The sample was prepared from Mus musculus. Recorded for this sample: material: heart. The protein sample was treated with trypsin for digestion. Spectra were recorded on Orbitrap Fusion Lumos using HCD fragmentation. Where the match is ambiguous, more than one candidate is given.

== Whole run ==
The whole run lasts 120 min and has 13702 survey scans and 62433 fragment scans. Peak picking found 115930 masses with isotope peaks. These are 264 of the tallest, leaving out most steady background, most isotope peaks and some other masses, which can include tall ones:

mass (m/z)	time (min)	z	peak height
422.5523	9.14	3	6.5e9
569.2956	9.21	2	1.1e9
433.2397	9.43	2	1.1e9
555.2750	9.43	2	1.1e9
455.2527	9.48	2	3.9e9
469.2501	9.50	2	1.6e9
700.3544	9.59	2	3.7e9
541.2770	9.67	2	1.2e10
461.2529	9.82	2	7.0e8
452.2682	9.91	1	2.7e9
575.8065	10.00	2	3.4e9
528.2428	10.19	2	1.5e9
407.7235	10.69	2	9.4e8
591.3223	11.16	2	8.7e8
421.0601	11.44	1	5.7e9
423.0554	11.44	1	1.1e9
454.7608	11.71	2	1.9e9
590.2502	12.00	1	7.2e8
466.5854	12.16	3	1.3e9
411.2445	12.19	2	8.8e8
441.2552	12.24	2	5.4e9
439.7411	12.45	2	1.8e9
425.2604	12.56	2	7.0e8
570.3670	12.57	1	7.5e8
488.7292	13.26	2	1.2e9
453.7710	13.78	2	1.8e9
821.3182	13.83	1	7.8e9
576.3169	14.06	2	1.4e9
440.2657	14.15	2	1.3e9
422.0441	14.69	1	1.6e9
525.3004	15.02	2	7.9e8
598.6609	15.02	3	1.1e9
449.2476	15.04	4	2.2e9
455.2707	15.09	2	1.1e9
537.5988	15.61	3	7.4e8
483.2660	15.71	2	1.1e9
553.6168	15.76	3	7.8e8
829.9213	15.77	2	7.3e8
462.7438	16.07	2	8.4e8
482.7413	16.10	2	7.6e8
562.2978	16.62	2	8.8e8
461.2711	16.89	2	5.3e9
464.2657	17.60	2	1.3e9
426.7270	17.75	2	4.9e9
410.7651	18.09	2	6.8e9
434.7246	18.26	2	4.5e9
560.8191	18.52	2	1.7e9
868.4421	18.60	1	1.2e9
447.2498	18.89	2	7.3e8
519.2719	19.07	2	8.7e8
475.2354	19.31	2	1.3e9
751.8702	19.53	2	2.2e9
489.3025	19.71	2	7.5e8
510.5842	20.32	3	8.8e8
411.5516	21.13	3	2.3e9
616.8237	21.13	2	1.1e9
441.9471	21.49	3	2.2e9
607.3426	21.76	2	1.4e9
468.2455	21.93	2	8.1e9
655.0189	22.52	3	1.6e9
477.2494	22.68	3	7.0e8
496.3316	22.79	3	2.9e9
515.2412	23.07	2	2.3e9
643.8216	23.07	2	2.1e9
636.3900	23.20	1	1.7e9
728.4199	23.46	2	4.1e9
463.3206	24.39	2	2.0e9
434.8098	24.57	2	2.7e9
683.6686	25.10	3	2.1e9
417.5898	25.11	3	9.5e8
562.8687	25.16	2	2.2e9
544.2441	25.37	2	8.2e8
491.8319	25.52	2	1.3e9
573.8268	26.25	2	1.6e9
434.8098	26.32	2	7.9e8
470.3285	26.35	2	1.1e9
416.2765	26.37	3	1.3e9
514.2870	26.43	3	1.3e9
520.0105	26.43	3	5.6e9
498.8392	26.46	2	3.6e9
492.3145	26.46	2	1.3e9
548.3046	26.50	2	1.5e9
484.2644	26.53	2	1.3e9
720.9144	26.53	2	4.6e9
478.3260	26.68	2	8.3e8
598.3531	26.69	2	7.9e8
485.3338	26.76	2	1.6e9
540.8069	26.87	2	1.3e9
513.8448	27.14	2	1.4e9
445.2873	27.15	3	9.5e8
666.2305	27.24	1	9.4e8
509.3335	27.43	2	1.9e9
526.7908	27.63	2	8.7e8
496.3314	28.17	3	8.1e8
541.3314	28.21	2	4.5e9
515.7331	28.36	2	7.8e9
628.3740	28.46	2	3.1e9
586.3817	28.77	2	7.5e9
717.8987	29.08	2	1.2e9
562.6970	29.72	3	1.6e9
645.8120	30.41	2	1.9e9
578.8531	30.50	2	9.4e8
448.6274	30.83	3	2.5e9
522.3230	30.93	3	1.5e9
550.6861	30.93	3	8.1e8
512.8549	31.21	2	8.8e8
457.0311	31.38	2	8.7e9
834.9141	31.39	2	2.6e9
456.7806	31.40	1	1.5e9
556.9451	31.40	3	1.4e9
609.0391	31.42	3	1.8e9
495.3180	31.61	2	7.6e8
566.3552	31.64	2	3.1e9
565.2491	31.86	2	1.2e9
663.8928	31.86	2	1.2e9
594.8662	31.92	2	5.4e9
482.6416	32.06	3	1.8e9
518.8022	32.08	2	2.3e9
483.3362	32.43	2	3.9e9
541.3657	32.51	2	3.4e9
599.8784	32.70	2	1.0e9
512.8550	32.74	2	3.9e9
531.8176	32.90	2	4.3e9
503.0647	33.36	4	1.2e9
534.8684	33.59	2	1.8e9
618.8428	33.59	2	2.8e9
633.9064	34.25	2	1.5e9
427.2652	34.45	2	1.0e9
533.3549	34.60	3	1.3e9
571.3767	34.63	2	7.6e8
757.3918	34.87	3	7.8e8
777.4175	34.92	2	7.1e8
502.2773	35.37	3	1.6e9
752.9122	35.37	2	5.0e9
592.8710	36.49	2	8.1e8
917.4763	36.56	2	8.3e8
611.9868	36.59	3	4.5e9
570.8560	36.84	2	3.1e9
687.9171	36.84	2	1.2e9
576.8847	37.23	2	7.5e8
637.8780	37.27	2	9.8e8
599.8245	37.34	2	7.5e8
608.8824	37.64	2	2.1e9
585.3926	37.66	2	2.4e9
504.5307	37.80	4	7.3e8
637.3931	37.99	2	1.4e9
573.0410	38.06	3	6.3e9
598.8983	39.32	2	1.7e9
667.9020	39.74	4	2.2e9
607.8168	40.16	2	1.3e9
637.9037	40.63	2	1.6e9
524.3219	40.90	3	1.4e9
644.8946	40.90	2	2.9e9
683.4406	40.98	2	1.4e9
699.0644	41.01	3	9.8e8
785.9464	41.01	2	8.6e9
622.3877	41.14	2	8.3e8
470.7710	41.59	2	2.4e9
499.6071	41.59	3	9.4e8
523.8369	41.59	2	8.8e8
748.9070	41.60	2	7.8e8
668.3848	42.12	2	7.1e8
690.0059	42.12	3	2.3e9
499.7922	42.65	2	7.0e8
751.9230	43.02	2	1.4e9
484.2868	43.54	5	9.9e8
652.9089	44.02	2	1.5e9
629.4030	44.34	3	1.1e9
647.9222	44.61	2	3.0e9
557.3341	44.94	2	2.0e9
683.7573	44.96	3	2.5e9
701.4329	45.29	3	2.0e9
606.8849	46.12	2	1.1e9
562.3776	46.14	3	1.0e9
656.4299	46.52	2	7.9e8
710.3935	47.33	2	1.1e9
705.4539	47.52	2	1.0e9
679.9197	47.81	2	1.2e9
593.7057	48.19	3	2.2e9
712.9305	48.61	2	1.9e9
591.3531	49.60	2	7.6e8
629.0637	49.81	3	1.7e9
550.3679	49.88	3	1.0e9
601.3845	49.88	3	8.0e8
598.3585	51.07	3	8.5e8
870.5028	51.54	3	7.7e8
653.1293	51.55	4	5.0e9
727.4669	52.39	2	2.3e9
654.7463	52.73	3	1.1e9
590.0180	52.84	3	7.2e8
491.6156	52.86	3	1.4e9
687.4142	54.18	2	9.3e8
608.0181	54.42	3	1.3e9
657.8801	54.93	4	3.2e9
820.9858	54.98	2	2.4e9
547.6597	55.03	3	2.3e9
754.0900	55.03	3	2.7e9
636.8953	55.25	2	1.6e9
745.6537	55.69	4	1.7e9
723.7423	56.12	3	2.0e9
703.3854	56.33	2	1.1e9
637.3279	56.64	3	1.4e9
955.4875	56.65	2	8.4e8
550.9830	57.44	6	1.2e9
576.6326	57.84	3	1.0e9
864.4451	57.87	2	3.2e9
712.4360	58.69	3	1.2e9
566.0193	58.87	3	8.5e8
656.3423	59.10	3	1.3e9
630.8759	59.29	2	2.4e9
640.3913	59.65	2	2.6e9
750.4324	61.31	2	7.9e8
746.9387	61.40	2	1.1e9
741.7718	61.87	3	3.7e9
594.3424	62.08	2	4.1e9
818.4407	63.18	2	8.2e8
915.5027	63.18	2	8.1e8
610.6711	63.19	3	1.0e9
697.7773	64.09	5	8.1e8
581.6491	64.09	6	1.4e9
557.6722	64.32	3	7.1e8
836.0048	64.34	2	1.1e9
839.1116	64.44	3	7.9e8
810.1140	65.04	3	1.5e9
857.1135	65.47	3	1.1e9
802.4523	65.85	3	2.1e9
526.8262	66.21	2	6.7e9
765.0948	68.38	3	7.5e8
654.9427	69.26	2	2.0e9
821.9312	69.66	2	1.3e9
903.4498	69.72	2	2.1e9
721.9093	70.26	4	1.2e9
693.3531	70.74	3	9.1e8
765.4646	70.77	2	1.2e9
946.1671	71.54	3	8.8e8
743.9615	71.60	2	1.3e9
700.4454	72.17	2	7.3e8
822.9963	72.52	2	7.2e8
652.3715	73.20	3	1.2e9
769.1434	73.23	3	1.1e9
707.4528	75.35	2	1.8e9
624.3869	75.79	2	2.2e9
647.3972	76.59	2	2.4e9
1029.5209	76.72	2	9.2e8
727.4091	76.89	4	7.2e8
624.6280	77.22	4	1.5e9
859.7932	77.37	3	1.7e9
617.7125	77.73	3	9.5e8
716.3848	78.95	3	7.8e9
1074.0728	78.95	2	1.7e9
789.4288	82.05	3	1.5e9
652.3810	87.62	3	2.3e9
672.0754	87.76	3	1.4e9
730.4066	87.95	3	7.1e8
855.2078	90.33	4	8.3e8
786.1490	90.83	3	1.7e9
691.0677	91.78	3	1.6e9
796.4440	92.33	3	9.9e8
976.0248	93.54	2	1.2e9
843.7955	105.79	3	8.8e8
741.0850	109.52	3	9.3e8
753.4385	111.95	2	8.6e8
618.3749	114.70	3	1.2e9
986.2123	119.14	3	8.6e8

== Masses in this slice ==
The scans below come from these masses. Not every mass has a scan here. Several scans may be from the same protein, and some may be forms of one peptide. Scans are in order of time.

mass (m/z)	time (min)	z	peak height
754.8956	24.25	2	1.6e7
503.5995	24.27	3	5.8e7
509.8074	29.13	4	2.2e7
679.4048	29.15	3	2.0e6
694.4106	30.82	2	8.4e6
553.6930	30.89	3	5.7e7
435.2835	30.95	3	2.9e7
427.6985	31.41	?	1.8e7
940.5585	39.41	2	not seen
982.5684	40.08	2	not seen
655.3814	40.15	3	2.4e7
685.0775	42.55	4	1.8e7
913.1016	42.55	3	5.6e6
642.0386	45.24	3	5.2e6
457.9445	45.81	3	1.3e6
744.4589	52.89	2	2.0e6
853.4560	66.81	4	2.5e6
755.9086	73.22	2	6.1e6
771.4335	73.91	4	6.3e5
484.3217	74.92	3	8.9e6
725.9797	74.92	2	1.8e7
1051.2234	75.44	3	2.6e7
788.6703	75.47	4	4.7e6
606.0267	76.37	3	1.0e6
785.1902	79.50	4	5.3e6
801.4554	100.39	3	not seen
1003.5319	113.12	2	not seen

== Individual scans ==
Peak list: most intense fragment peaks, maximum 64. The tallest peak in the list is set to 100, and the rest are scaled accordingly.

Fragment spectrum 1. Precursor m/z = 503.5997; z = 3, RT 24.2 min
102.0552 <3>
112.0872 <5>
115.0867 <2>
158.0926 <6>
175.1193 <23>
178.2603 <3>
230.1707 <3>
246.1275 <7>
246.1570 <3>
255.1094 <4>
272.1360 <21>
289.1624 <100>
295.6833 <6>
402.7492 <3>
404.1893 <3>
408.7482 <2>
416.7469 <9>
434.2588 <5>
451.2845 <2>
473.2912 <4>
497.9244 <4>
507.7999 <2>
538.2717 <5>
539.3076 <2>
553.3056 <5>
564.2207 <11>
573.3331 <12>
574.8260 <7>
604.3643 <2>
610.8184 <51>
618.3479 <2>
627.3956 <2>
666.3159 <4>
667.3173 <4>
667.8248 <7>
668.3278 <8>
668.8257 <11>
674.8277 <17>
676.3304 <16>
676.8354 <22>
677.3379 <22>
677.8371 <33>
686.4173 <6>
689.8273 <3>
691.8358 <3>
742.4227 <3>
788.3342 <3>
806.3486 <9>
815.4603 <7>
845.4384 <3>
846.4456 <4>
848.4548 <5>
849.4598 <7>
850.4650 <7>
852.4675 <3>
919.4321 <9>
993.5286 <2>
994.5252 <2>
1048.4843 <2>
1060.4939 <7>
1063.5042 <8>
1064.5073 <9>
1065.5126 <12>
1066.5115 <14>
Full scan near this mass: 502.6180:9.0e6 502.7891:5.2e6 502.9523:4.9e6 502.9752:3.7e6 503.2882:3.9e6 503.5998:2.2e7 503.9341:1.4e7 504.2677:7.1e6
Top candidate: (tmtpro)-ERLELC(cam)DNR
Conf.: confident
Other candidates: nothing close
Source protein: Cytochrome b-c1 complex subunit 6, mitochondrial (Uqcrh, P99028)
Interpreted peaks: 102.0552 immonium E, 112.0872 immonium R-NH3, 158.0926 y1-NH3, 175.1193 y1, 272.1360 y2-NH3, 289.1624 y2, 295.6833 b2^2, 404.1893 y3, 416.7469 b4^2, 434.2588 b1, 473.2912 b5^2, 497.9244 prec-NH3^3, 538.2717 y8^2, 553.3056 b6^2, 564.2207 y4, 573.3331 b2-NH3, 610.8184 b7^2, 686.4173 b3-NH3, 788.3342 y6-H2O, 806.3486 y6, 815.4603 b4-NH3, 919.4321 y7

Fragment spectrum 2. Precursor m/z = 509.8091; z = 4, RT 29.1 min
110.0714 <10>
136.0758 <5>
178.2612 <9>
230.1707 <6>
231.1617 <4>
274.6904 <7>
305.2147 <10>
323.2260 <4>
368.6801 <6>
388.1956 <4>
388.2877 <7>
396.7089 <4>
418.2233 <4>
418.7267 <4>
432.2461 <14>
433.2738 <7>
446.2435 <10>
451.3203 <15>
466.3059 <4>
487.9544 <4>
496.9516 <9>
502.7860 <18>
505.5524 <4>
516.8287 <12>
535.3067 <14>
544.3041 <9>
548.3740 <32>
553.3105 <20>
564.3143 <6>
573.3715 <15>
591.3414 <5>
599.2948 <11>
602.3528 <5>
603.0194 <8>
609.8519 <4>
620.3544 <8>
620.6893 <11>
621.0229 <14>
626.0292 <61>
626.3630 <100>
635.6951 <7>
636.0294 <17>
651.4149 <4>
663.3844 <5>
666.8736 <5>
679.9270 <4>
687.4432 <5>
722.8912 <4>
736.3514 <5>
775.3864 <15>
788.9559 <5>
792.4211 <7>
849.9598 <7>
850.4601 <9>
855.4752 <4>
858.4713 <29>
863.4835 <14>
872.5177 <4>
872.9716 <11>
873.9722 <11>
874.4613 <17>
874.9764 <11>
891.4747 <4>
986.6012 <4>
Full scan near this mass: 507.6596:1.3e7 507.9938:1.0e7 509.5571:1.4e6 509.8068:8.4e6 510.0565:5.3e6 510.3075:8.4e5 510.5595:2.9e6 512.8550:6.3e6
Top candidate: (tmtpro)-RGC(cam)GGVITLNRPK(tmtpro)
Conf.: confident
Other candidates: nothing close
Source protein: 3-hydroxyisobutyryl-CoA hydrolase, mitochondrial (Hibch, Q8QZS1)
Interpreted peaks: 231.1617 b1^2, 274.6904 y2^2, 305.2147 intact tag, 388.1956 b5-NH3^2, 396.7089 b5^2, 446.2435 b6^2, 451.3203 y1, 466.3059 y5^2, 496.9516 b11^3, 502.7860 b7^2, 505.5524 prec-NH3^4, 516.8287 y6^2, 544.3041 b8-H2O^2, 548.3740 y2, 553.3105 b8^2, 573.3715 y7^2, 609.8519 b9^2, 651.4149 y9^2, 666.8736 b10^2, 679.9270 y10^2, 687.4432 y3-NH3, 775.3864 b5-NH3, 863.4835 a6, 874.4613 b6-NH3, 891.4747 b6

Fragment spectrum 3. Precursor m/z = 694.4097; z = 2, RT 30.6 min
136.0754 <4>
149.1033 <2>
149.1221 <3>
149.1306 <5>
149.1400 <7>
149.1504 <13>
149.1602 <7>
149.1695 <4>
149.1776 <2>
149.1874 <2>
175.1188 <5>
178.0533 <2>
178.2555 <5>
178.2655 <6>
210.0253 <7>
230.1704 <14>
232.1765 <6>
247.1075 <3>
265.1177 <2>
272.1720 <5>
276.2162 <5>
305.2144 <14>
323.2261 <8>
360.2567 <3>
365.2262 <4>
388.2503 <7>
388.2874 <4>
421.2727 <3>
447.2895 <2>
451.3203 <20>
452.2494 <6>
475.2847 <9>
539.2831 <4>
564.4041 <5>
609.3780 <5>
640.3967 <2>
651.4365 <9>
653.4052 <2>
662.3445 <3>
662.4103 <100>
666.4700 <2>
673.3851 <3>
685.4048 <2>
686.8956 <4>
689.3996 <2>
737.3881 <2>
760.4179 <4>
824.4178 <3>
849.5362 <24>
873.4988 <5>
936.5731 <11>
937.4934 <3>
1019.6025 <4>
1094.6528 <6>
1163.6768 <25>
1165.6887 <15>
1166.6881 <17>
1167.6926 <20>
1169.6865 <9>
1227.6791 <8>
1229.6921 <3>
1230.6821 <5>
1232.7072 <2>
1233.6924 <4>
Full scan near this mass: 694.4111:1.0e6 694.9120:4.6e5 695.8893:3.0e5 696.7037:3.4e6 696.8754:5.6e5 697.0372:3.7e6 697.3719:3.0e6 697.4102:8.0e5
Top candidate: (tmtpro)-M(ox)SPTSLK(tmtpro)
Conf.: confident
Other candidates: nothing close
Source protein: 3-hydroxyisobutyryl-CoA hydrolase, mitochondrial (Hibch, Q8QZS1)
Interpreted peaks: 305.2144 intact tag, 451.3203 y1, 452.2494 b1, 475.2847 b2-CH4SO, 539.2831 b2, 564.4041 y2, 651.4365 y3, 662.4103 prec-CH4SO^2, 673.3851 b4-CH4SO, 685.4048 prec-H2O^2, 737.3881 b4, 760.4179 b5-CH4SO, 824.4178 b5, 849.5362 y5, 873.4988 b6-CH4SO, 936.5731 y6, 937.4934 b6

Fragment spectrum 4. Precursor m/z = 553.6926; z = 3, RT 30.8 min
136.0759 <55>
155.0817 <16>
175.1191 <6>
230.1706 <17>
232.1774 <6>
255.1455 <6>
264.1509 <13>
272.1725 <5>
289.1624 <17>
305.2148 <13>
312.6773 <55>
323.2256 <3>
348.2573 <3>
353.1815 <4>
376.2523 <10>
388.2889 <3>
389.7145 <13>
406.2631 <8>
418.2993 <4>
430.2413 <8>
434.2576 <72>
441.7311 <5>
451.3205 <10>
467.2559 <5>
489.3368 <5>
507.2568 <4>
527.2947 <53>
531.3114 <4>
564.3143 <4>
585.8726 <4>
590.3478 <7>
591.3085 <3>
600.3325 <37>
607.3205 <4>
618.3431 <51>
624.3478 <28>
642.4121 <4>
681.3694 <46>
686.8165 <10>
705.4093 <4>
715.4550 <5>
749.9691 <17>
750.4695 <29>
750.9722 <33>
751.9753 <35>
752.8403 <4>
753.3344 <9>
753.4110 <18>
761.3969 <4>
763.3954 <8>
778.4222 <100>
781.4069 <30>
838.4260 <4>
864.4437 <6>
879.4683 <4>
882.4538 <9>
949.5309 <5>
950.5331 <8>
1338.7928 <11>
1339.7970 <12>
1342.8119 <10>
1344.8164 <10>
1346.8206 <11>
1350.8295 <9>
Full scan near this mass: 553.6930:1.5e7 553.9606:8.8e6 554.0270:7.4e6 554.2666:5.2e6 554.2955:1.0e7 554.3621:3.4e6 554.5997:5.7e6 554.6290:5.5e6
Top candidate: (tmtpro)-ALSEAK(tmtpro)K(tmtpro)
Conf.: fairly confident
Other candidates: nothing close
Source protein: 3-hydroxyisobutyryl-CoA hydrolase, mitochondrial (Hibch, Q8QZS1)
Interpreted peaks: 305.2148 intact tag, 348.2573 a1, 376.2523 b1, 451.3205 y1, 489.3368 b2, 585.8726 y5^2, 642.4121 y6^2, 705.4093 b4

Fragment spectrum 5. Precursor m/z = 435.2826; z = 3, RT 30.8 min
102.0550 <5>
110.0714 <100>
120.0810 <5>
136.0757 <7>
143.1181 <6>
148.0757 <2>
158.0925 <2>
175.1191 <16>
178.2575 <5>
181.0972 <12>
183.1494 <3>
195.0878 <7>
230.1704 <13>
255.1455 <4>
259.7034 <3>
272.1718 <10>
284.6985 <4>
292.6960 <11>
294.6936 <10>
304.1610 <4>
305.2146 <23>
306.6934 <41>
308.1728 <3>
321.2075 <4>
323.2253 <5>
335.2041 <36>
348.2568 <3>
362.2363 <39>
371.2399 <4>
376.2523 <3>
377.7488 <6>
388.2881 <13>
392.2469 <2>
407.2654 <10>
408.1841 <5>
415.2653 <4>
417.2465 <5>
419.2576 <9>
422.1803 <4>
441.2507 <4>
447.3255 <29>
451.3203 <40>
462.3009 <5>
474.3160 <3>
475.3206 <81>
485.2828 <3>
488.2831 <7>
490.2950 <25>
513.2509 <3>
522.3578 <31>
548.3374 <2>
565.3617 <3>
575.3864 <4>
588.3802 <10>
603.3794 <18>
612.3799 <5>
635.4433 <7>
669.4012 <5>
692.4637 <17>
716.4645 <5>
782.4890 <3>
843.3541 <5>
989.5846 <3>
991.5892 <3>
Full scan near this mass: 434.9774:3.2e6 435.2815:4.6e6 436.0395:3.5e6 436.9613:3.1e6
Top candidate: (tmtpro)-GIHGLAK(tmtpro)
Conf.: confident
Other candidates: nothing close
Source protein: Flap endonuclease 1 (Fen1, Q8C5X6)
Interpreted peaks: 110.0714 immonium H, 195.0878 int. HG, 305.2146 intact tag, 306.6934 b3^2, 308.1728 int. IHG, 335.2041 b4^2, 362.2363 b1, 415.2653 y5^2, 447.3255 a2, 451.3203 y1, 475.3206 b2, 522.3578 y2, 612.3799 b3, 635.4433 y3, 669.4012 b4, 692.4637 y4, 782.4890 b5

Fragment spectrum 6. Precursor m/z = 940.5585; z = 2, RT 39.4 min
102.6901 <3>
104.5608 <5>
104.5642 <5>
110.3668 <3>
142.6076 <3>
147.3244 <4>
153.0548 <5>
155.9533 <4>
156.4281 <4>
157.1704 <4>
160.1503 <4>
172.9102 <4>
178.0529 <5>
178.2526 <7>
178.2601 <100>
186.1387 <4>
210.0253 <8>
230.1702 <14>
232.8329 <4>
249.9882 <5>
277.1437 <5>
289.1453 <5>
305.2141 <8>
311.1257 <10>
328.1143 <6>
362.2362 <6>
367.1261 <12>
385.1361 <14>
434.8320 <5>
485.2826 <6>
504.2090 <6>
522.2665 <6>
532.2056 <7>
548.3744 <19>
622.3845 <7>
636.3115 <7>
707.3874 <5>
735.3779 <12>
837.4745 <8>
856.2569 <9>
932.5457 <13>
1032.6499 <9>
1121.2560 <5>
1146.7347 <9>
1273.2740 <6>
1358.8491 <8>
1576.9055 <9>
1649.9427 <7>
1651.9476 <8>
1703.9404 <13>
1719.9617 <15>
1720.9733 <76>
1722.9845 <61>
Top candidate: (tmtpro)-GC(cam)GGVITLNRPK(tmtpro)
Conf.: fairly confident
Other candidates: nothing close
Source protein: 3-hydroxyisobutyryl-CoA hydrolase, mitochondrial (Hibch, Q8QZS1)
Interpreted peaks: 305.2141 intact tag, 362.2362 b1, 522.2665 b2, 548.3744 y2, 636.3115 b4, 707.3874 a5, 735.3779 b5, 1032.6499 y6, 1358.8491 y10

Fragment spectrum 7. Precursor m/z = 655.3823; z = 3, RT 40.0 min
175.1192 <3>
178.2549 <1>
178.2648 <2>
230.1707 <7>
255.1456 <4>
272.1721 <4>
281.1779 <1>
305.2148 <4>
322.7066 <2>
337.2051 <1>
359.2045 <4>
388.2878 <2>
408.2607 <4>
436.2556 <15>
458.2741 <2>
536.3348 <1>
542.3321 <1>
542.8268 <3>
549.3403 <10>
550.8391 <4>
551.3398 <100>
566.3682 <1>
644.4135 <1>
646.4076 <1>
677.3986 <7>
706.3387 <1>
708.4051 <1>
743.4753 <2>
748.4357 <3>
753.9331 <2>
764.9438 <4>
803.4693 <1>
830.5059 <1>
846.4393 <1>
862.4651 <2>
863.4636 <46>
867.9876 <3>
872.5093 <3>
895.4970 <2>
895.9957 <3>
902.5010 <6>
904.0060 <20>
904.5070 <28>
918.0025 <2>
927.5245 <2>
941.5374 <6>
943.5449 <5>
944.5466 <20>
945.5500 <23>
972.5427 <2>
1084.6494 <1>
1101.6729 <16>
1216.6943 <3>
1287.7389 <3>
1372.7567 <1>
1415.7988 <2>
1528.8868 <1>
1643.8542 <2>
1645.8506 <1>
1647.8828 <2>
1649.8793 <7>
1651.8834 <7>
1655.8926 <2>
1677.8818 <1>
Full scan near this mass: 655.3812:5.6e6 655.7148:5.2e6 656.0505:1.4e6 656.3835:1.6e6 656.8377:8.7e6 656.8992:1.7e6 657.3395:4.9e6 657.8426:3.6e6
Top candidate: (tmtpro)-MLQADPNK(tmtpro)VSPR
Conf.: confident
Other candidates: nothing close
Source protein: RNA-splicing ligase RtcB homolog (Rtcb, Q99LF4)
Interpreted peaks: 175.1192 y1, 255.1456 y2-NH3, 272.1721 y2, 305.2148 intact tag, 359.2045 y3, 408.2607 a1, 436.2556 b1, 458.2741 y4, 542.3321 y7-H2O^2, 542.8268 y7-NH3^2, 549.3403 b2, 551.3398 y7^2, 677.3986 b3, 708.4051 y10^2, 743.4753 int. PNK(tmtpro)V, 748.4357 b4, 753.9331 b8^2, 764.9438 y11^2, 803.4693 b9^2, 830.5059 int. PNK(tmtpro)VS, 846.4393 b5-NH3, 863.4636 b5, 1084.6494 y7-NH3, 1101.6729 y7, 1216.6943 y8, 1287.7389 y9, 1415.7988 y10, 1528.8868 y11

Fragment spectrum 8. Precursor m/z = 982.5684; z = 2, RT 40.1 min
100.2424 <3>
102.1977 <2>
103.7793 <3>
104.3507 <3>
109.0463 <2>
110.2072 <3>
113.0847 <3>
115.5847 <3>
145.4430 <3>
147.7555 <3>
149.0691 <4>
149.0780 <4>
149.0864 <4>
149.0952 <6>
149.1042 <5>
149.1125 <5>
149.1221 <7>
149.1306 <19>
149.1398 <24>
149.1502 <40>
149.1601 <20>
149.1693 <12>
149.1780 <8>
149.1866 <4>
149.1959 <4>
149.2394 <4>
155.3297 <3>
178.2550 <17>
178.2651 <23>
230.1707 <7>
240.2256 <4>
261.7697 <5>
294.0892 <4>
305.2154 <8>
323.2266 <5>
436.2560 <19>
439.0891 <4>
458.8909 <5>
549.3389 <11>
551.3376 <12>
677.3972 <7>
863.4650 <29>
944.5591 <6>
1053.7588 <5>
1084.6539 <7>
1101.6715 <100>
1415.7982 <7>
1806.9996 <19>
Same neutral mass as scan 7, at another charge and at about the same time. The peaks in common include that scan's b1, b2, b3, b5, y7, y7^2 and y10.
Top candidate: (tmtpro)-MLQADPNK(tmtpro)VSPR
Conf.: fairly confident
Other candidates: nothing close
Source protein: RNA-splicing ligase RtcB homolog (Rtcb, Q99LF4)
Interpreted peaks: 305.2154 intact tag, 436.2560 b1, 549.3389 b2, 551.3376 y7^2, 677.3972 b3, 863.4650 b5, 1084.6539 y7-NH3, 1101.6715 y7, 1415.7982 y10

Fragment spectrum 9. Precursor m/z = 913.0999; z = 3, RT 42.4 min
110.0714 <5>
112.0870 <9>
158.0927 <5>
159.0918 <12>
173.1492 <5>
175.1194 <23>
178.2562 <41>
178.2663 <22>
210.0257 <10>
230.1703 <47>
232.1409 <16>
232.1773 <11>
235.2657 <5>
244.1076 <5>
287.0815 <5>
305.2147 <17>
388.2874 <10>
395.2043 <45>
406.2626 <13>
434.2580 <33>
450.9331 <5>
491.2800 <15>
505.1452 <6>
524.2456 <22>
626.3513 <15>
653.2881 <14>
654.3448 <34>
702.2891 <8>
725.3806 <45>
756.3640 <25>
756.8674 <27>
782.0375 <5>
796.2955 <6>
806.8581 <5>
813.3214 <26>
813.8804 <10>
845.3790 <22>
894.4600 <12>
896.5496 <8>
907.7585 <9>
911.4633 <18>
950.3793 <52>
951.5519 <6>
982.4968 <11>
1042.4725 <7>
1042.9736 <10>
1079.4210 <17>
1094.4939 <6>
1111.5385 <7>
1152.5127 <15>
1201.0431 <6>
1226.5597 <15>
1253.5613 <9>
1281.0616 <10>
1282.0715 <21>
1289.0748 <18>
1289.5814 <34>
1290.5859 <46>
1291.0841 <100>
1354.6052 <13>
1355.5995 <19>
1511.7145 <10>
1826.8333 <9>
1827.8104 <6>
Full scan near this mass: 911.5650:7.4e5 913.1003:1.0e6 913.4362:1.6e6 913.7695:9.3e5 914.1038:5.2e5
Top candidate: (tmtpro)-EGYAWAEDK(tmtpro)EHC(cam)EEYGR
Conf.: confident
Other candidates: nothing close
Source protein: RNA-splicing ligase RtcB homolog (Rtcb, Q99LF4)
Interpreted peaks: 110.0714 immonium H, 112.0870 immonium R-NH3, 158.0927 y1-NH3, 159.0918 immonium W, 175.1194 y1, 232.1409 y2, 305.2147 intact tag, 395.2043 y3, 406.2626 a1, 434.2580 b1, 491.2800 b2, 524.2456 y4, 626.3513 a3, 653.2881 y5, 654.3448 b3, 725.3806 b4, 756.3640 y9^2, 756.8674 y9^2+i, 796.2955 y6-NH3, 813.3214 y6, 813.8804 y10^2, 894.4600 b10^2, 911.4633 b5, 950.3793 y7, 982.4968 b6, 1042.4725 y14^2, 1042.9736 y14^2+i, 1079.4210 y8, 1111.5385 b7, 1152.5127 y16^2, 1226.5597 b8, 1511.7145 y9, 1826.8333 y12

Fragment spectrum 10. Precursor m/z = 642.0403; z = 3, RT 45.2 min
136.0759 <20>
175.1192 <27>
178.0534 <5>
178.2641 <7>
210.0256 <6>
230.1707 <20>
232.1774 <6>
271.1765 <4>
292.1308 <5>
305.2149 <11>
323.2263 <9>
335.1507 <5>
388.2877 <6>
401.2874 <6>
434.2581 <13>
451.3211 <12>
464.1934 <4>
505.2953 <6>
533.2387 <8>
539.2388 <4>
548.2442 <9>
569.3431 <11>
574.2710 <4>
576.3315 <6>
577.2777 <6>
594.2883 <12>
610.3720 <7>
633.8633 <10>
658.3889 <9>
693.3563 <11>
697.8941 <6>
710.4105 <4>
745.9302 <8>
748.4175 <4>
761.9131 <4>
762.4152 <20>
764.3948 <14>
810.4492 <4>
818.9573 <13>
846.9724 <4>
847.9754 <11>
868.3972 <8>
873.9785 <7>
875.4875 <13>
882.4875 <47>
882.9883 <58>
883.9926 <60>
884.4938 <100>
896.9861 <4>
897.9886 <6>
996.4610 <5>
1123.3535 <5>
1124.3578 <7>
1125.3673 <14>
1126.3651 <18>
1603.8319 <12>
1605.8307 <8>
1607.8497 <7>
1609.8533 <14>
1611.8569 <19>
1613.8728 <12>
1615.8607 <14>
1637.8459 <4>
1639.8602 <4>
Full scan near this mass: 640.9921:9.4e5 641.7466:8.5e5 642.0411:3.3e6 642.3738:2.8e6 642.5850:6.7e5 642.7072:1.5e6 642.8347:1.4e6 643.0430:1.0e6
Top candidate: (tmtpro)-EAAEK(tmtpro)EQELLR
Conf.: confident
Other candidates: nothing close
Source protein: Guanylate-binding protein 7 (Gbp7, Q91Z40)
Interpreted peaks: 175.1192 y1, 271.1765 y2-NH3, 305.2149 intact tag, 401.2874 y3, 434.2581 b1, 505.2953 b2, 569.3431 b5^2, 576.3315 b3, 610.3720 y7^2, 633.8633 b6^2, 658.3889 y5, 697.8941 b7^2, 710.4105 y9^2, 745.9302 y10^2, 762.4152 b8^2, 810.4492 b9-NH3^2, 818.9573 b9^2

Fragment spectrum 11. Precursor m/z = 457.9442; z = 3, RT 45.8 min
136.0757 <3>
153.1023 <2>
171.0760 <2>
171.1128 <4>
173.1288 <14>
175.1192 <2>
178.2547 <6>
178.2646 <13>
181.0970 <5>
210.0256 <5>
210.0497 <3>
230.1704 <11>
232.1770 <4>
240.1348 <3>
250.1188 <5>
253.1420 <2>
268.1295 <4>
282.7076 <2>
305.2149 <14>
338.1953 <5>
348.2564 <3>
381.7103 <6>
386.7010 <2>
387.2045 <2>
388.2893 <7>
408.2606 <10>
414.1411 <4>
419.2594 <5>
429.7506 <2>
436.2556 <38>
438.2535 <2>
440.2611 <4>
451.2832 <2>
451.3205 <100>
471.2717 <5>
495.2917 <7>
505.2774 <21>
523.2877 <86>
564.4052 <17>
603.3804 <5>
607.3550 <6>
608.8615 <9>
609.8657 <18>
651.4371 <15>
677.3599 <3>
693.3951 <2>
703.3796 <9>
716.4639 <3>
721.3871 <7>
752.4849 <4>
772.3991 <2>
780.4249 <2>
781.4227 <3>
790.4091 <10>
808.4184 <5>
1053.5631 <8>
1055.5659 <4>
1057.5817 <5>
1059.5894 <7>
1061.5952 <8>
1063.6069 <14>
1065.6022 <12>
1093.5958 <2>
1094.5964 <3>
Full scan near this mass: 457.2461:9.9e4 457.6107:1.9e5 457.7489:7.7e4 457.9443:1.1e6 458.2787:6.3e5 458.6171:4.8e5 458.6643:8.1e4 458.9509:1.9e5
Compared with scan 3, the neutral mass is about 15.99 Da lighter. Shared peaks include that scan's y1, y2 and y3. Moved by the same mass: that scan's b1 to 436.2556, b2 to 523.2877, b4 to 721.3871, b5 to 808.4184.
Top candidate: (tmtpro)-MSPTSLK(tmtpro)
Conf.: confident
Other candidates: nothing close
Source protein: 3-hydroxyisobutyryl-CoA hydrolase, mitochondrial (Hibch, Q8QZS1)
Interpreted peaks: 282.7076 y2^2, 305.2149 intact tag, 408.2606 a1, 436.2556 b1, 451.3205 y1, 495.2917 a2, 505.2774 b2-H2O, 523.2877 b2, 564.4052 y2, 651.4371 y3, 693.3951 a4, 703.3796 b4-H2O, 721.3871 b4, 752.4849 y4, 780.4249 a5, 790.4091 b5-H2O, 808.4184 b5

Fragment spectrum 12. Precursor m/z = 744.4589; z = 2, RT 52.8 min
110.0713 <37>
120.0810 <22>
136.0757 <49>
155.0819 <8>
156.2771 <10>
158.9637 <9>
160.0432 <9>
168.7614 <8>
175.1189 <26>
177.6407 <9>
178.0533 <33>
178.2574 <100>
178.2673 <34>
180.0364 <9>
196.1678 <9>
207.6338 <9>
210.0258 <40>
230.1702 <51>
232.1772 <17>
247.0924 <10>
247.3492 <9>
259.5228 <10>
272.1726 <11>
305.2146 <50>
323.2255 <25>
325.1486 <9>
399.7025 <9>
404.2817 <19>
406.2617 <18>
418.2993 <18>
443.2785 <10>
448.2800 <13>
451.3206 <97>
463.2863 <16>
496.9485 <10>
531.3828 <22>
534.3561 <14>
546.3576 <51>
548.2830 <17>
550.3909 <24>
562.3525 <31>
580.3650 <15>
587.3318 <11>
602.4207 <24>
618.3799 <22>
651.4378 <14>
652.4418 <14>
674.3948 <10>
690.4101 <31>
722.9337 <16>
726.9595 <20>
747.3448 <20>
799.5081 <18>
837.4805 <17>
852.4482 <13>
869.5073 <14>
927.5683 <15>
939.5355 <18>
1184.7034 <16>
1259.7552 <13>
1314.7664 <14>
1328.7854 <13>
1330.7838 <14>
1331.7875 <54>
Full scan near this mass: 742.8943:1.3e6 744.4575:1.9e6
Top candidate: (tmtpro)-TGVQFTVK(tmtpro)
Conf.: confident
Other candidates: nothing close
Source protein: Signal transducer and activator of transcription 1 (Stat1, P42225)
Interpreted peaks: 120.0810 immonium F, 305.2146 intact tag, 406.2617 b1, 451.3206 y1, 463.2863 b2, 534.3561 a3, 550.3909 y2, 562.3525 b3, 651.4378 y3, 690.4101 b4, 837.4805 b5

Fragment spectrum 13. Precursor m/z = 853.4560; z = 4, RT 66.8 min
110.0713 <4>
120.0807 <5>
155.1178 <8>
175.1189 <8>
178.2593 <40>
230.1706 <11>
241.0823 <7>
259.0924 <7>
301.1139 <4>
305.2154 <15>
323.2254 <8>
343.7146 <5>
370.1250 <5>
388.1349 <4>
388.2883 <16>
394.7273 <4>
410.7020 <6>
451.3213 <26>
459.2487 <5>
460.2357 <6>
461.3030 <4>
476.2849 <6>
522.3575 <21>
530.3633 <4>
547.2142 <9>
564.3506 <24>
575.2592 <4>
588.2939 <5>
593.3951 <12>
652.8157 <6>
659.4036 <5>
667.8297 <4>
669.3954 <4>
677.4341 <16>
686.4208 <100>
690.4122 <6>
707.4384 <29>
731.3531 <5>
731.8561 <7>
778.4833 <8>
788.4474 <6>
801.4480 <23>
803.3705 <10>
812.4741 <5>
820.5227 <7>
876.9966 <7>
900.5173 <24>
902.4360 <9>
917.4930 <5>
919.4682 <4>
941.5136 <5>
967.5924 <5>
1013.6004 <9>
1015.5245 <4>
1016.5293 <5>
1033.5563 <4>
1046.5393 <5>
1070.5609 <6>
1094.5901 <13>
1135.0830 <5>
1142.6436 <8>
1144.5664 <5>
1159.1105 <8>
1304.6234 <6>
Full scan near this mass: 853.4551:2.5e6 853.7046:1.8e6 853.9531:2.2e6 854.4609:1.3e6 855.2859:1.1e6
Top candidate: K(tmtpro)MLTGSGDPK(tmtpro)EEEEEELVDPLTTVR
Conf.: fairly confident
Other candidates: nothing close
Source protein: Cytochrome b-c1 complex subunit 6, mitochondrial (Uqcrh, P99028)
Interpreted peaks: 175.1189 y1, 241.0823 int. EE-H2O, 259.0924 int. EE, 305.2154 intact tag, 343.7146 y6^2, 370.1250 int. EEE-H2O, 388.1349 int. EEE, 476.2849 y4, 530.3633 int. PK(tmtpro), 564.3506 b2, 659.4036 int. PK(tmtpro)E, 669.3954 y6-NH3, 677.4341 b3, 686.4208 y6, 778.4833 b4, 788.4474 int. PK(tmtpro)EE, 801.4480 y7, 812.4741 b10^2, 876.9966 b11^2, 900.5173 y8, 917.4930 int. PK(tmtpro)EEE, 941.5136 b12^2, 1013.6004 y9, 1046.5393 b23^3, 1070.5609 b14^2, 1094.5901 b8, 1135.0830 b15^2, 1142.6436 y10, 1159.1105 y17^2

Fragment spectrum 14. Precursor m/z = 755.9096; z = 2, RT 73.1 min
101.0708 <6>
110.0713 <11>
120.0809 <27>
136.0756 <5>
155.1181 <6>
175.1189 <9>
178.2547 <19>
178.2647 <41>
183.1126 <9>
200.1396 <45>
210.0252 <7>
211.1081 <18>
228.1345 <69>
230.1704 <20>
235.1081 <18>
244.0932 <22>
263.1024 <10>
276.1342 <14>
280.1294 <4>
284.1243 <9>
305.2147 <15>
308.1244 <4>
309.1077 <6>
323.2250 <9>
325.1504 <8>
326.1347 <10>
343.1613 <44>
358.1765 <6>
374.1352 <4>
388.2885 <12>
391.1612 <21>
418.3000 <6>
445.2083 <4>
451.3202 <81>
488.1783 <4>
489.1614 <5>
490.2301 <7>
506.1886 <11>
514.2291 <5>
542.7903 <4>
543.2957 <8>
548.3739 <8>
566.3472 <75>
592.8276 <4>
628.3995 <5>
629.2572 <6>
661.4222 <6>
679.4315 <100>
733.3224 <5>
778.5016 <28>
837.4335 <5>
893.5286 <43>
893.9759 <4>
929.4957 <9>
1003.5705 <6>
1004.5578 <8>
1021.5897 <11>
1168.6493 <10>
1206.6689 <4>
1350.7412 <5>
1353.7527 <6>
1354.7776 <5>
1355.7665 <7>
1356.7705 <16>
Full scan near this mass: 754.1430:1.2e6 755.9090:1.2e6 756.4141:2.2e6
Top candidate: NLDFQDVLDK(tmtpro)
Conf.: confident
Other candidates: nothing close
Source protein: RNA-splicing ligase RtcB homolog (Rtcb, Q99LF4)
Interpreted peaks: 101.0708 immonium Q, 120.0809 immonium F, 200.1396 a2, 211.1081 b2-NH3, 228.1345 b2, 235.1081 int. DF-CO, 244.0932 int. QD, 263.1024 int. DF, 276.1342 int. FQ, 305.2147 intact tag, 325.1504 b3-H2O, 326.1347 b3-NH3, 343.1613 b3, 391.1612 int. DFQ, 451.3202 y1, 490.2301 b4, 506.1886 int. DFQD, 566.3472 y2, 661.4222 y3-H2O, 679.4315 y3, 733.3224 b6, 778.5016 y4, 893.5286 y5, 1003.5705 y6-H2O, 1004.5578 y6-NH3, 1021.5897 y6, 1168.6493 y7

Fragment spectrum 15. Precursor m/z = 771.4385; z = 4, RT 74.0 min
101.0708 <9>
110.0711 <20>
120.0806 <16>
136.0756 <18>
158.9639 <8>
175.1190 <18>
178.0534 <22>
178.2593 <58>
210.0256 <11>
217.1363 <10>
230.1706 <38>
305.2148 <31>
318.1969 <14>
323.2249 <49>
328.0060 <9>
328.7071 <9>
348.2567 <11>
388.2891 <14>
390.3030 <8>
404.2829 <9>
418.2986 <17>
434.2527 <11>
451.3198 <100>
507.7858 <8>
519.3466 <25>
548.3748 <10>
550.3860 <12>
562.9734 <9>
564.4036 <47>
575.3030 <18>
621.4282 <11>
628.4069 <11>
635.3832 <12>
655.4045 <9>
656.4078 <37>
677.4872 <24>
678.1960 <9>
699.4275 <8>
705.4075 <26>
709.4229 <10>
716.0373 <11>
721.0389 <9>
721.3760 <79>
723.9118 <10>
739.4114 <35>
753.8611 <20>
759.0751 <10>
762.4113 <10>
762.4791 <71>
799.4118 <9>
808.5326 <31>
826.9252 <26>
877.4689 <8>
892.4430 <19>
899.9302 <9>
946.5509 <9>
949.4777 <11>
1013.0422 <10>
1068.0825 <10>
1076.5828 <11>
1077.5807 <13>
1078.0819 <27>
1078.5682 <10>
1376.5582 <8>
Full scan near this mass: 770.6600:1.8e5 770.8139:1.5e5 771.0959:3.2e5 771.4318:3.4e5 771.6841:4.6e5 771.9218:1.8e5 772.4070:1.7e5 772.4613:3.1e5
Top candidate: unidentified

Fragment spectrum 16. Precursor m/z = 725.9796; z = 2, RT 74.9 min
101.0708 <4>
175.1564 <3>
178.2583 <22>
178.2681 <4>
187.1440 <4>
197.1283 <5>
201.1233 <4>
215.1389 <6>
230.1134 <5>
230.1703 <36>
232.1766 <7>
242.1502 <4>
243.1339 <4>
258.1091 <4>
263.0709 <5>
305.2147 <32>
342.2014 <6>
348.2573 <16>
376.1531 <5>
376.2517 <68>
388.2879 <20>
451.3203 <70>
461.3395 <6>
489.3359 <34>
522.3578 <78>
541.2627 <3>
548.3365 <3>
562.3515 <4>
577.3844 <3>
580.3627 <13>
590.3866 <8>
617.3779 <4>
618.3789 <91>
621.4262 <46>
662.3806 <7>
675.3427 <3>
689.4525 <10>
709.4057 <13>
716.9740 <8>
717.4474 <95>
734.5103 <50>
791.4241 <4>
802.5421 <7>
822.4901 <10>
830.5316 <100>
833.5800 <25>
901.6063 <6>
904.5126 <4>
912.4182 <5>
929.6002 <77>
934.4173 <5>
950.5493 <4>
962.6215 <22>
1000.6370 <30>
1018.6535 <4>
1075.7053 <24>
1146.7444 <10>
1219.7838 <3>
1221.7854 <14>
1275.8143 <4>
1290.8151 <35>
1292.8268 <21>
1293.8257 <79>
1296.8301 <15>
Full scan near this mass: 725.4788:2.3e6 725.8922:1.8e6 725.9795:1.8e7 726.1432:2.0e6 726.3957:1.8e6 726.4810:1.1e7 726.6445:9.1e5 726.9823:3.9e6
Top candidate: (tmtpro)-ALEVLVAK(tmtpro)
Conf.: confident
Other candidates: nothing close
Source protein: Aldo-keto reductase family 1 member A1 (Akr1a1, Q9JII6)
Interpreted peaks: 215.1389 int. LE-CO, 243.1339 int. LE, 305.2147 intact tag, 342.2014 int. LEV, 348.2573 a1, 376.2517 b1, 451.3203 y1, 461.3395 a2, 489.3359 b2, 522.3578 y2, 590.3866 a3, 618.3789 b3, 621.4262 y3, 689.4525 a4, 716.9740 prec-H2O^2, 717.4474 b4, 734.5103 y4, 802.5421 a5, 830.5316 b5, 833.5800 y5, 901.6063 a6, 929.6002 b6, 962.6215 y6, 1000.6370 b7, 1075.7053 y7

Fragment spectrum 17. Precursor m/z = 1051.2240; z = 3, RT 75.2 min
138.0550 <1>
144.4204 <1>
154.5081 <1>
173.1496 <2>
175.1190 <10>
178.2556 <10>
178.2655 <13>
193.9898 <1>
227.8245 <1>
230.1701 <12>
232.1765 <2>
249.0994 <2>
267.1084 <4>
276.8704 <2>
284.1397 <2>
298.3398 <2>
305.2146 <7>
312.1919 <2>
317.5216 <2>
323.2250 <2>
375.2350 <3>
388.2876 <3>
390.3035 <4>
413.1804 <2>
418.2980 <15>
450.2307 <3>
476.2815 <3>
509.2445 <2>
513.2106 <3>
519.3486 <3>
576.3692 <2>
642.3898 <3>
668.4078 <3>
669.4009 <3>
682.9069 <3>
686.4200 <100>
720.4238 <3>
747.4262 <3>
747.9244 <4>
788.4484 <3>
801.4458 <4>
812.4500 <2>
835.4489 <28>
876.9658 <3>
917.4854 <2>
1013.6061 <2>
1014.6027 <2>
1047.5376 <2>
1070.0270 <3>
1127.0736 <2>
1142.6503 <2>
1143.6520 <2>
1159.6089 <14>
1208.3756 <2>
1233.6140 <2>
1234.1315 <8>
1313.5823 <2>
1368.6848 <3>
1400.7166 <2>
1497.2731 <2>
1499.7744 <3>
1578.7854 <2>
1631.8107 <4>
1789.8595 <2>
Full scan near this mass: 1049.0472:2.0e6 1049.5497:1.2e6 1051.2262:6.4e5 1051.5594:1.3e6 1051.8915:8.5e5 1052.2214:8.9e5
Against scan 13, the neutral mass is about 259.14 Da lighter. The peaks in common include scan 13's y1, y4, y6, y7, y9 and y10. Shifted by that mass, divided by the ion's charge: that scan's b3 to 418.2980 (b1 here), b4 to 519.3486 (b2 here), b8 to 835.4489 (b6 here), b10^2 to 682.9069 (b8^2 here), b11^2 to 747.4262 (b9^2 here).
Top candidate: (tmtpro)-LTGSGDPK(tmtpro)EEEEEELVDPLTTVR
Conf.: confident
Other candidates: nothing close
Source protein: Cytochrome b-c1 complex subunit 6, mitochondrial (Uqcrh, P99028)
Interpreted peaks: 175.1190 y1, 305.2146 intact tag, 312.1919 int. PLT, 375.2350 y3, 390.3035 a1, 418.2980 b1, 476.2815 y4, 519.3486 b2, 576.3692 b3, 668.4078 y6-H2O, 669.4009 y6-NH3, 682.9069 b8^2, 686.4200 y6, 720.4238 b5, 747.4262 b9^2, 747.9244 b9^2+i, 788.4484 int. PK(tmtpro)EE, 801.4458 y7, 835.4489 b6, 917.4854 int. PK(tmtpro)EEE, 1013.6061 y9, 1014.6027 y9+i, 1070.0270 b14^2, 1142.6503 y10, 1143.6520 y10+i, 1233.6140 b17^2, 1400.7166 y12

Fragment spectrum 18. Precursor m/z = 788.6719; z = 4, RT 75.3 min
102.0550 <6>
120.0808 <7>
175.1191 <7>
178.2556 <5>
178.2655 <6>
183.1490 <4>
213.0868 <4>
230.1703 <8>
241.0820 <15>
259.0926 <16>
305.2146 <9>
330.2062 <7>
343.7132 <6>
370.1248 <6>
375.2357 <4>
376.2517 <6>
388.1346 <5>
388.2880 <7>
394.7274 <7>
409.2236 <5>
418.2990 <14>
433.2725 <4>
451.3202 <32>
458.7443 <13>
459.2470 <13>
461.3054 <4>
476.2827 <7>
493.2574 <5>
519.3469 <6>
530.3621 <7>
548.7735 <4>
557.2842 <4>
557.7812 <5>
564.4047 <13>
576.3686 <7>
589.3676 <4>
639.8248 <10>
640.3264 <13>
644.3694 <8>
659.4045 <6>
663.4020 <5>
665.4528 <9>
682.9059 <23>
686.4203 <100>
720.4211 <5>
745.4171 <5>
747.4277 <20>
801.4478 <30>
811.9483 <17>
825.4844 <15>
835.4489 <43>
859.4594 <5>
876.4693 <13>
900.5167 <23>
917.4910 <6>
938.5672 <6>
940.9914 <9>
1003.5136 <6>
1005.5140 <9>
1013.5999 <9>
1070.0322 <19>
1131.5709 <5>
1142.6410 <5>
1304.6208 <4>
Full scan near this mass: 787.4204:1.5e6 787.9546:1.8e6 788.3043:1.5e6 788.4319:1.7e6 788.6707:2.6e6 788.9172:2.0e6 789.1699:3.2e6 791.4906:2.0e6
The same neutral mass as scan 17, at another charge and at about the same time. The peaks in common include that scan's b14^2, y1, y3, y4, y6, y7, y9 and y10.
Top candidate: (tmtpro)-LTGSGDPK(tmtpro)EEEEEELVDPLTTVR
Conf.: confident
Other candidates: nothing close
Source protein: Cytochrome b-c1 complex subunit 6, mitochondrial (Uqcrh, P99028)
Interpreted peaks: 102.0550 immonium E, 175.1191 y1, 213.0868 int. DP, 241.0820 int. EE-H2O, 259.0926 int. EE, 305.2146 intact tag, 343.7132 y6^2, 370.1248 int. EEE-H2O, 375.2357 y3, 388.1346 int. EEE, 418.2990 b1, 476.2827 y4, 519.3469 b2, 530.3621 int. PK(tmtpro), 576.3686 b3, 589.3676 y5, 659.4045 int. PK(tmtpro)E, 663.4020 b4, 682.9059 b8^2, 686.4203 y6, 720.4211 b5, 747.4277 b9^2, 801.4478 y7, 811.9483 b10^2, 835.4489 b6, 876.4693 b11^2, 900.5167 y8, 917.4910 int. PK(tmtpro)EEE, 940.9914 b12^2, 1005.5140 b13^2, 1013.5999 y9, 1070.0322 b14^2, 1142.6410 y10

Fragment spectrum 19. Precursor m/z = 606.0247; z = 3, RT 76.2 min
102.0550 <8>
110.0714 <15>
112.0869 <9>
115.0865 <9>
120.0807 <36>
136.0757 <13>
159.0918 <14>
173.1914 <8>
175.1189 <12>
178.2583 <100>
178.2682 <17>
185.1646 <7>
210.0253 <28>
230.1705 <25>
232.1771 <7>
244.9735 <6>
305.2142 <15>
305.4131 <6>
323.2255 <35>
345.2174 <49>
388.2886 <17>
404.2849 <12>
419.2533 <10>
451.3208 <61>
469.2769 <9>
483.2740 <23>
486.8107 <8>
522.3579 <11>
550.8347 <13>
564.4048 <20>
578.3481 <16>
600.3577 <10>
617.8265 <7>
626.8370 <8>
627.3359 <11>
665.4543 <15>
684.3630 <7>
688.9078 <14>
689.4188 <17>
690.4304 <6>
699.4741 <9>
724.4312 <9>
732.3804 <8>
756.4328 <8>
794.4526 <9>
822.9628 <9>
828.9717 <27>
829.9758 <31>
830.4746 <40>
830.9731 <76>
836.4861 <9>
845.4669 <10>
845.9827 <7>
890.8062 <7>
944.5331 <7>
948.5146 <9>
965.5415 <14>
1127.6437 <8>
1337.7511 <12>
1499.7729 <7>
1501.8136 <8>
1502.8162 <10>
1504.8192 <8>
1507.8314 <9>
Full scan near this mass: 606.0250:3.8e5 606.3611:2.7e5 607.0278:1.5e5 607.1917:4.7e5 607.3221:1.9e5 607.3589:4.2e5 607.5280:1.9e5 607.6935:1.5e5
Top candidate: (tmtpro)-RLDFEWTLK(tmtpro)
Conf.: confident
Other candidates: nothing close
Source protein: Polyunsaturated fatty acid lipoxygenase ALOX12 (Alox12, P39655)
Interpreted peaks: 102.0550 immonium E, 112.0869 immonium R-NH3, 120.0807 immonium F, 159.0918 immonium W, 305.2142 intact tag, 345.2174 b3^2, 451.3208 y1, 483.2740 b5^2, 564.4048 y2, 617.8265 b7-H2O^2, 626.8370 b7^2, 627.3359 b7^2+i, 665.4543 y3, 948.5146 b5-NH3, 965.5415 b5, 1127.6437 y6, 1337.7511 y8-H2O

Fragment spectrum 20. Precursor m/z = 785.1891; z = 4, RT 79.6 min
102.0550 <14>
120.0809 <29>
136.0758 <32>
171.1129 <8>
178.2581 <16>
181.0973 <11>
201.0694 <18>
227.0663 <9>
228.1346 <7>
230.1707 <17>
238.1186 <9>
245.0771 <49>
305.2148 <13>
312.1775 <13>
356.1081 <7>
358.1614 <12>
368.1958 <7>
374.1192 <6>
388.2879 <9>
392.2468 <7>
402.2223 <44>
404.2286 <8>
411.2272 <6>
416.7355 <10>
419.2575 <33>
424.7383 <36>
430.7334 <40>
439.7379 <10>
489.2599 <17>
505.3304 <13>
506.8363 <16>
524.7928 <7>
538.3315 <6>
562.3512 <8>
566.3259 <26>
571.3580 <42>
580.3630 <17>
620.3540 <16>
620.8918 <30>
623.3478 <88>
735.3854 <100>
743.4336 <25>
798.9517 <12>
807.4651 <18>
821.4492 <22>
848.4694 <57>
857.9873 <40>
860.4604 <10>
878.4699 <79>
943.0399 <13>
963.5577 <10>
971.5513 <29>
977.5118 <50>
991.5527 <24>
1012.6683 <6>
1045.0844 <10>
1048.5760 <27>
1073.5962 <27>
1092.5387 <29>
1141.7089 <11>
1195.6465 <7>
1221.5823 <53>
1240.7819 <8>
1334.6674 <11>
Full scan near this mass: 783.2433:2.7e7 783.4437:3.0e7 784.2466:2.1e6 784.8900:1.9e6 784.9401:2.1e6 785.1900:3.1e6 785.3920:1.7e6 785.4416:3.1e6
Top candidate: no confident match

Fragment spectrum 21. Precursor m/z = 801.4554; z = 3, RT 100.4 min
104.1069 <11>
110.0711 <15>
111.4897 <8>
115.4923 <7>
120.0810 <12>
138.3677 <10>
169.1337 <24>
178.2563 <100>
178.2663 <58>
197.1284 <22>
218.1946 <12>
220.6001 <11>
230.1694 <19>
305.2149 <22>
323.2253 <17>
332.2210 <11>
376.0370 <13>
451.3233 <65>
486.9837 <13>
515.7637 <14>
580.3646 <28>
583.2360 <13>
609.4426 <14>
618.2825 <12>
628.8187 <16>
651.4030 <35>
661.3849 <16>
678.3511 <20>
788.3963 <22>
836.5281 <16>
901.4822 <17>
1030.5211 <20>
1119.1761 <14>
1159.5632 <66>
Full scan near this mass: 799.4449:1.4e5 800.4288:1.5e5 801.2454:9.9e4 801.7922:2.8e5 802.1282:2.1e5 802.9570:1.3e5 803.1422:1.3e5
Top candidate: HPDEPVLLEEPVVLALAEK(tmtpro)
Conf.: confident
Other candidates: nothing close
Source protein: Aldo-keto reductase family 1 member A1 (Akr1a1, Q9JII6)
Interpreted peaks: 110.0711 immonium H, 169.1337 int. PV-CO, 197.1284 int. PV, 305.2149 intact tag, 451.3233 y1, 515.7637 b9^2, 580.3646 y2, 628.8187 b11^2, 651.4030 y3, 678.3511 b12^2, 788.3963 b7, 901.4822 b8, 1030.5211 b9, 1159.5632 b10

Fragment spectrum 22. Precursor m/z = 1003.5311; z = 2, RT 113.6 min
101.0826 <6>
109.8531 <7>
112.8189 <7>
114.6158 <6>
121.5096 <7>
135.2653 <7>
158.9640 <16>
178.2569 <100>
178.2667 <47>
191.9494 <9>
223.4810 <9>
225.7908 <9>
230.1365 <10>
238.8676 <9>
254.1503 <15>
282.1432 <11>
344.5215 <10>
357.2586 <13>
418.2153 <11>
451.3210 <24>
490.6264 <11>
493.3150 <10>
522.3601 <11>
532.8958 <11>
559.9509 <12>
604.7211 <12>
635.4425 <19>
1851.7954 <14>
Top candidate: not identified

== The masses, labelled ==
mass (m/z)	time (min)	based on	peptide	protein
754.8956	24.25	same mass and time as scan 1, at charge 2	(tmtpro)-ERLELC(cam)DNR	Uqcrh
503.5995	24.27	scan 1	(tmtpro)-ERLELC(cam)DNR	Uqcrh
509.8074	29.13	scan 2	(tmtpro)-RGC(cam)GGVITLNRPK(tmtpro)	Hibch
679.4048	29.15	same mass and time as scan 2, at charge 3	(tmtpro)-RGC(cam)GGVITLNRPK(tmtpro)	Hibch
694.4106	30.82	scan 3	(tmtpro)-M(ox)SPTSLK(tmtpro)	Hibch
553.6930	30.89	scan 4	(tmtpro)-ALSEAK(tmtpro)K(tmtpro)	Hibch
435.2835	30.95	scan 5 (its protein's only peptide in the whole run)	(tmtpro)-GIHGLAK(tmtpro)	Fen1 (rests on one peptide)
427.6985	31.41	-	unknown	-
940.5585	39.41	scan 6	(tmtpro)-GC(cam)GGVITLNRPK(tmtpro)	Hibch
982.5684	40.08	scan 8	(tmtpro)-MLQADPNK(tmtpro)VSPR	Rtcb
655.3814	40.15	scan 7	(tmtpro)-MLQADPNK(tmtpro)VSPR	Rtcb
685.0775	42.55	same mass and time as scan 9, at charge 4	(tmtpro)-EGYAWAEDK(tmtpro)EHC(cam)EEYGR	Rtcb
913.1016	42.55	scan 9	(tmtpro)-EGYAWAEDK(tmtpro)EHC(cam)EEYGR	Rtcb
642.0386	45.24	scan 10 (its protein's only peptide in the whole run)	(tmtpro)-EAAEK(tmtpro)EQELLR	Gbp7 (rests on one peptide)
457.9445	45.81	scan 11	(tmtpro)-MSPTSLK(tmtpro)	Hibch
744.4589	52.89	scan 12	(tmtpro)-TGVQFTVK(tmtpro)	Stat1
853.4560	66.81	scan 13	K(tmtpro)MLTGSGDPK(tmtpro)EEEEEELVDPLTTVR	Uqcrh
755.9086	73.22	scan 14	NLDFQDVLDK(tmtpro)	Rtcb
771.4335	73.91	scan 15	unknown	-
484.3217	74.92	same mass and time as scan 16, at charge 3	(tmtpro)-ALEVLVAK(tmtpro)	Akr1a1
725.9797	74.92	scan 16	(tmtpro)-ALEVLVAK(tmtpro)	Akr1a1
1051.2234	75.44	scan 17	(tmtpro)-LTGSGDPK(tmtpro)EEEEEELVDPLTTVR	Uqcrh
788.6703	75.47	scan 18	(tmtpro)-LTGSGDPK(tmtpro)EEEEEELVDPLTTVR	Uqcrh
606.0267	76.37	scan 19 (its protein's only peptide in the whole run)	(tmtpro)-RLDFEWTLK(tmtpro)	Alox12 (rests on one peptide)
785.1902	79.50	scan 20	unknown	-
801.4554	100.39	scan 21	HPDEPVLLEEPVVLALAEK(tmtpro)	Akr1a1
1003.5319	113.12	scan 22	unknown	-

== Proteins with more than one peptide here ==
- Scans 1, 13, 17 and 18: 3 peptides of Cytochrome b-c1 complex subunit 6, mitochondrial (Uqcrh, P99028). These scans cover residues 8-32 and 46-54 of its 89 residues.
- Scans 2, 3, 4, 6 and 11: 4 peptides of 3-hydroxyisobutyryl-CoA hydrolase, mitochondrial (Hibch, Q8QZS1). These scans cover residues 42-54, 101-107 and 301-307 of its 385 residues.
- Scans 7, 8, 9 and 14: 3 peptides of RNA-splicing ligase RtcB homolog (Rtcb, Q99LF4). These scans cover residues 182-210 and 442-451 of its 505 residues.
- Scans 16 and 21: 2 peptides of Aldo-keto reductase family 1 member A1 (Akr1a1, Q9JII6). These scans cover residues 146-153 and 222-240 of its 325 residues.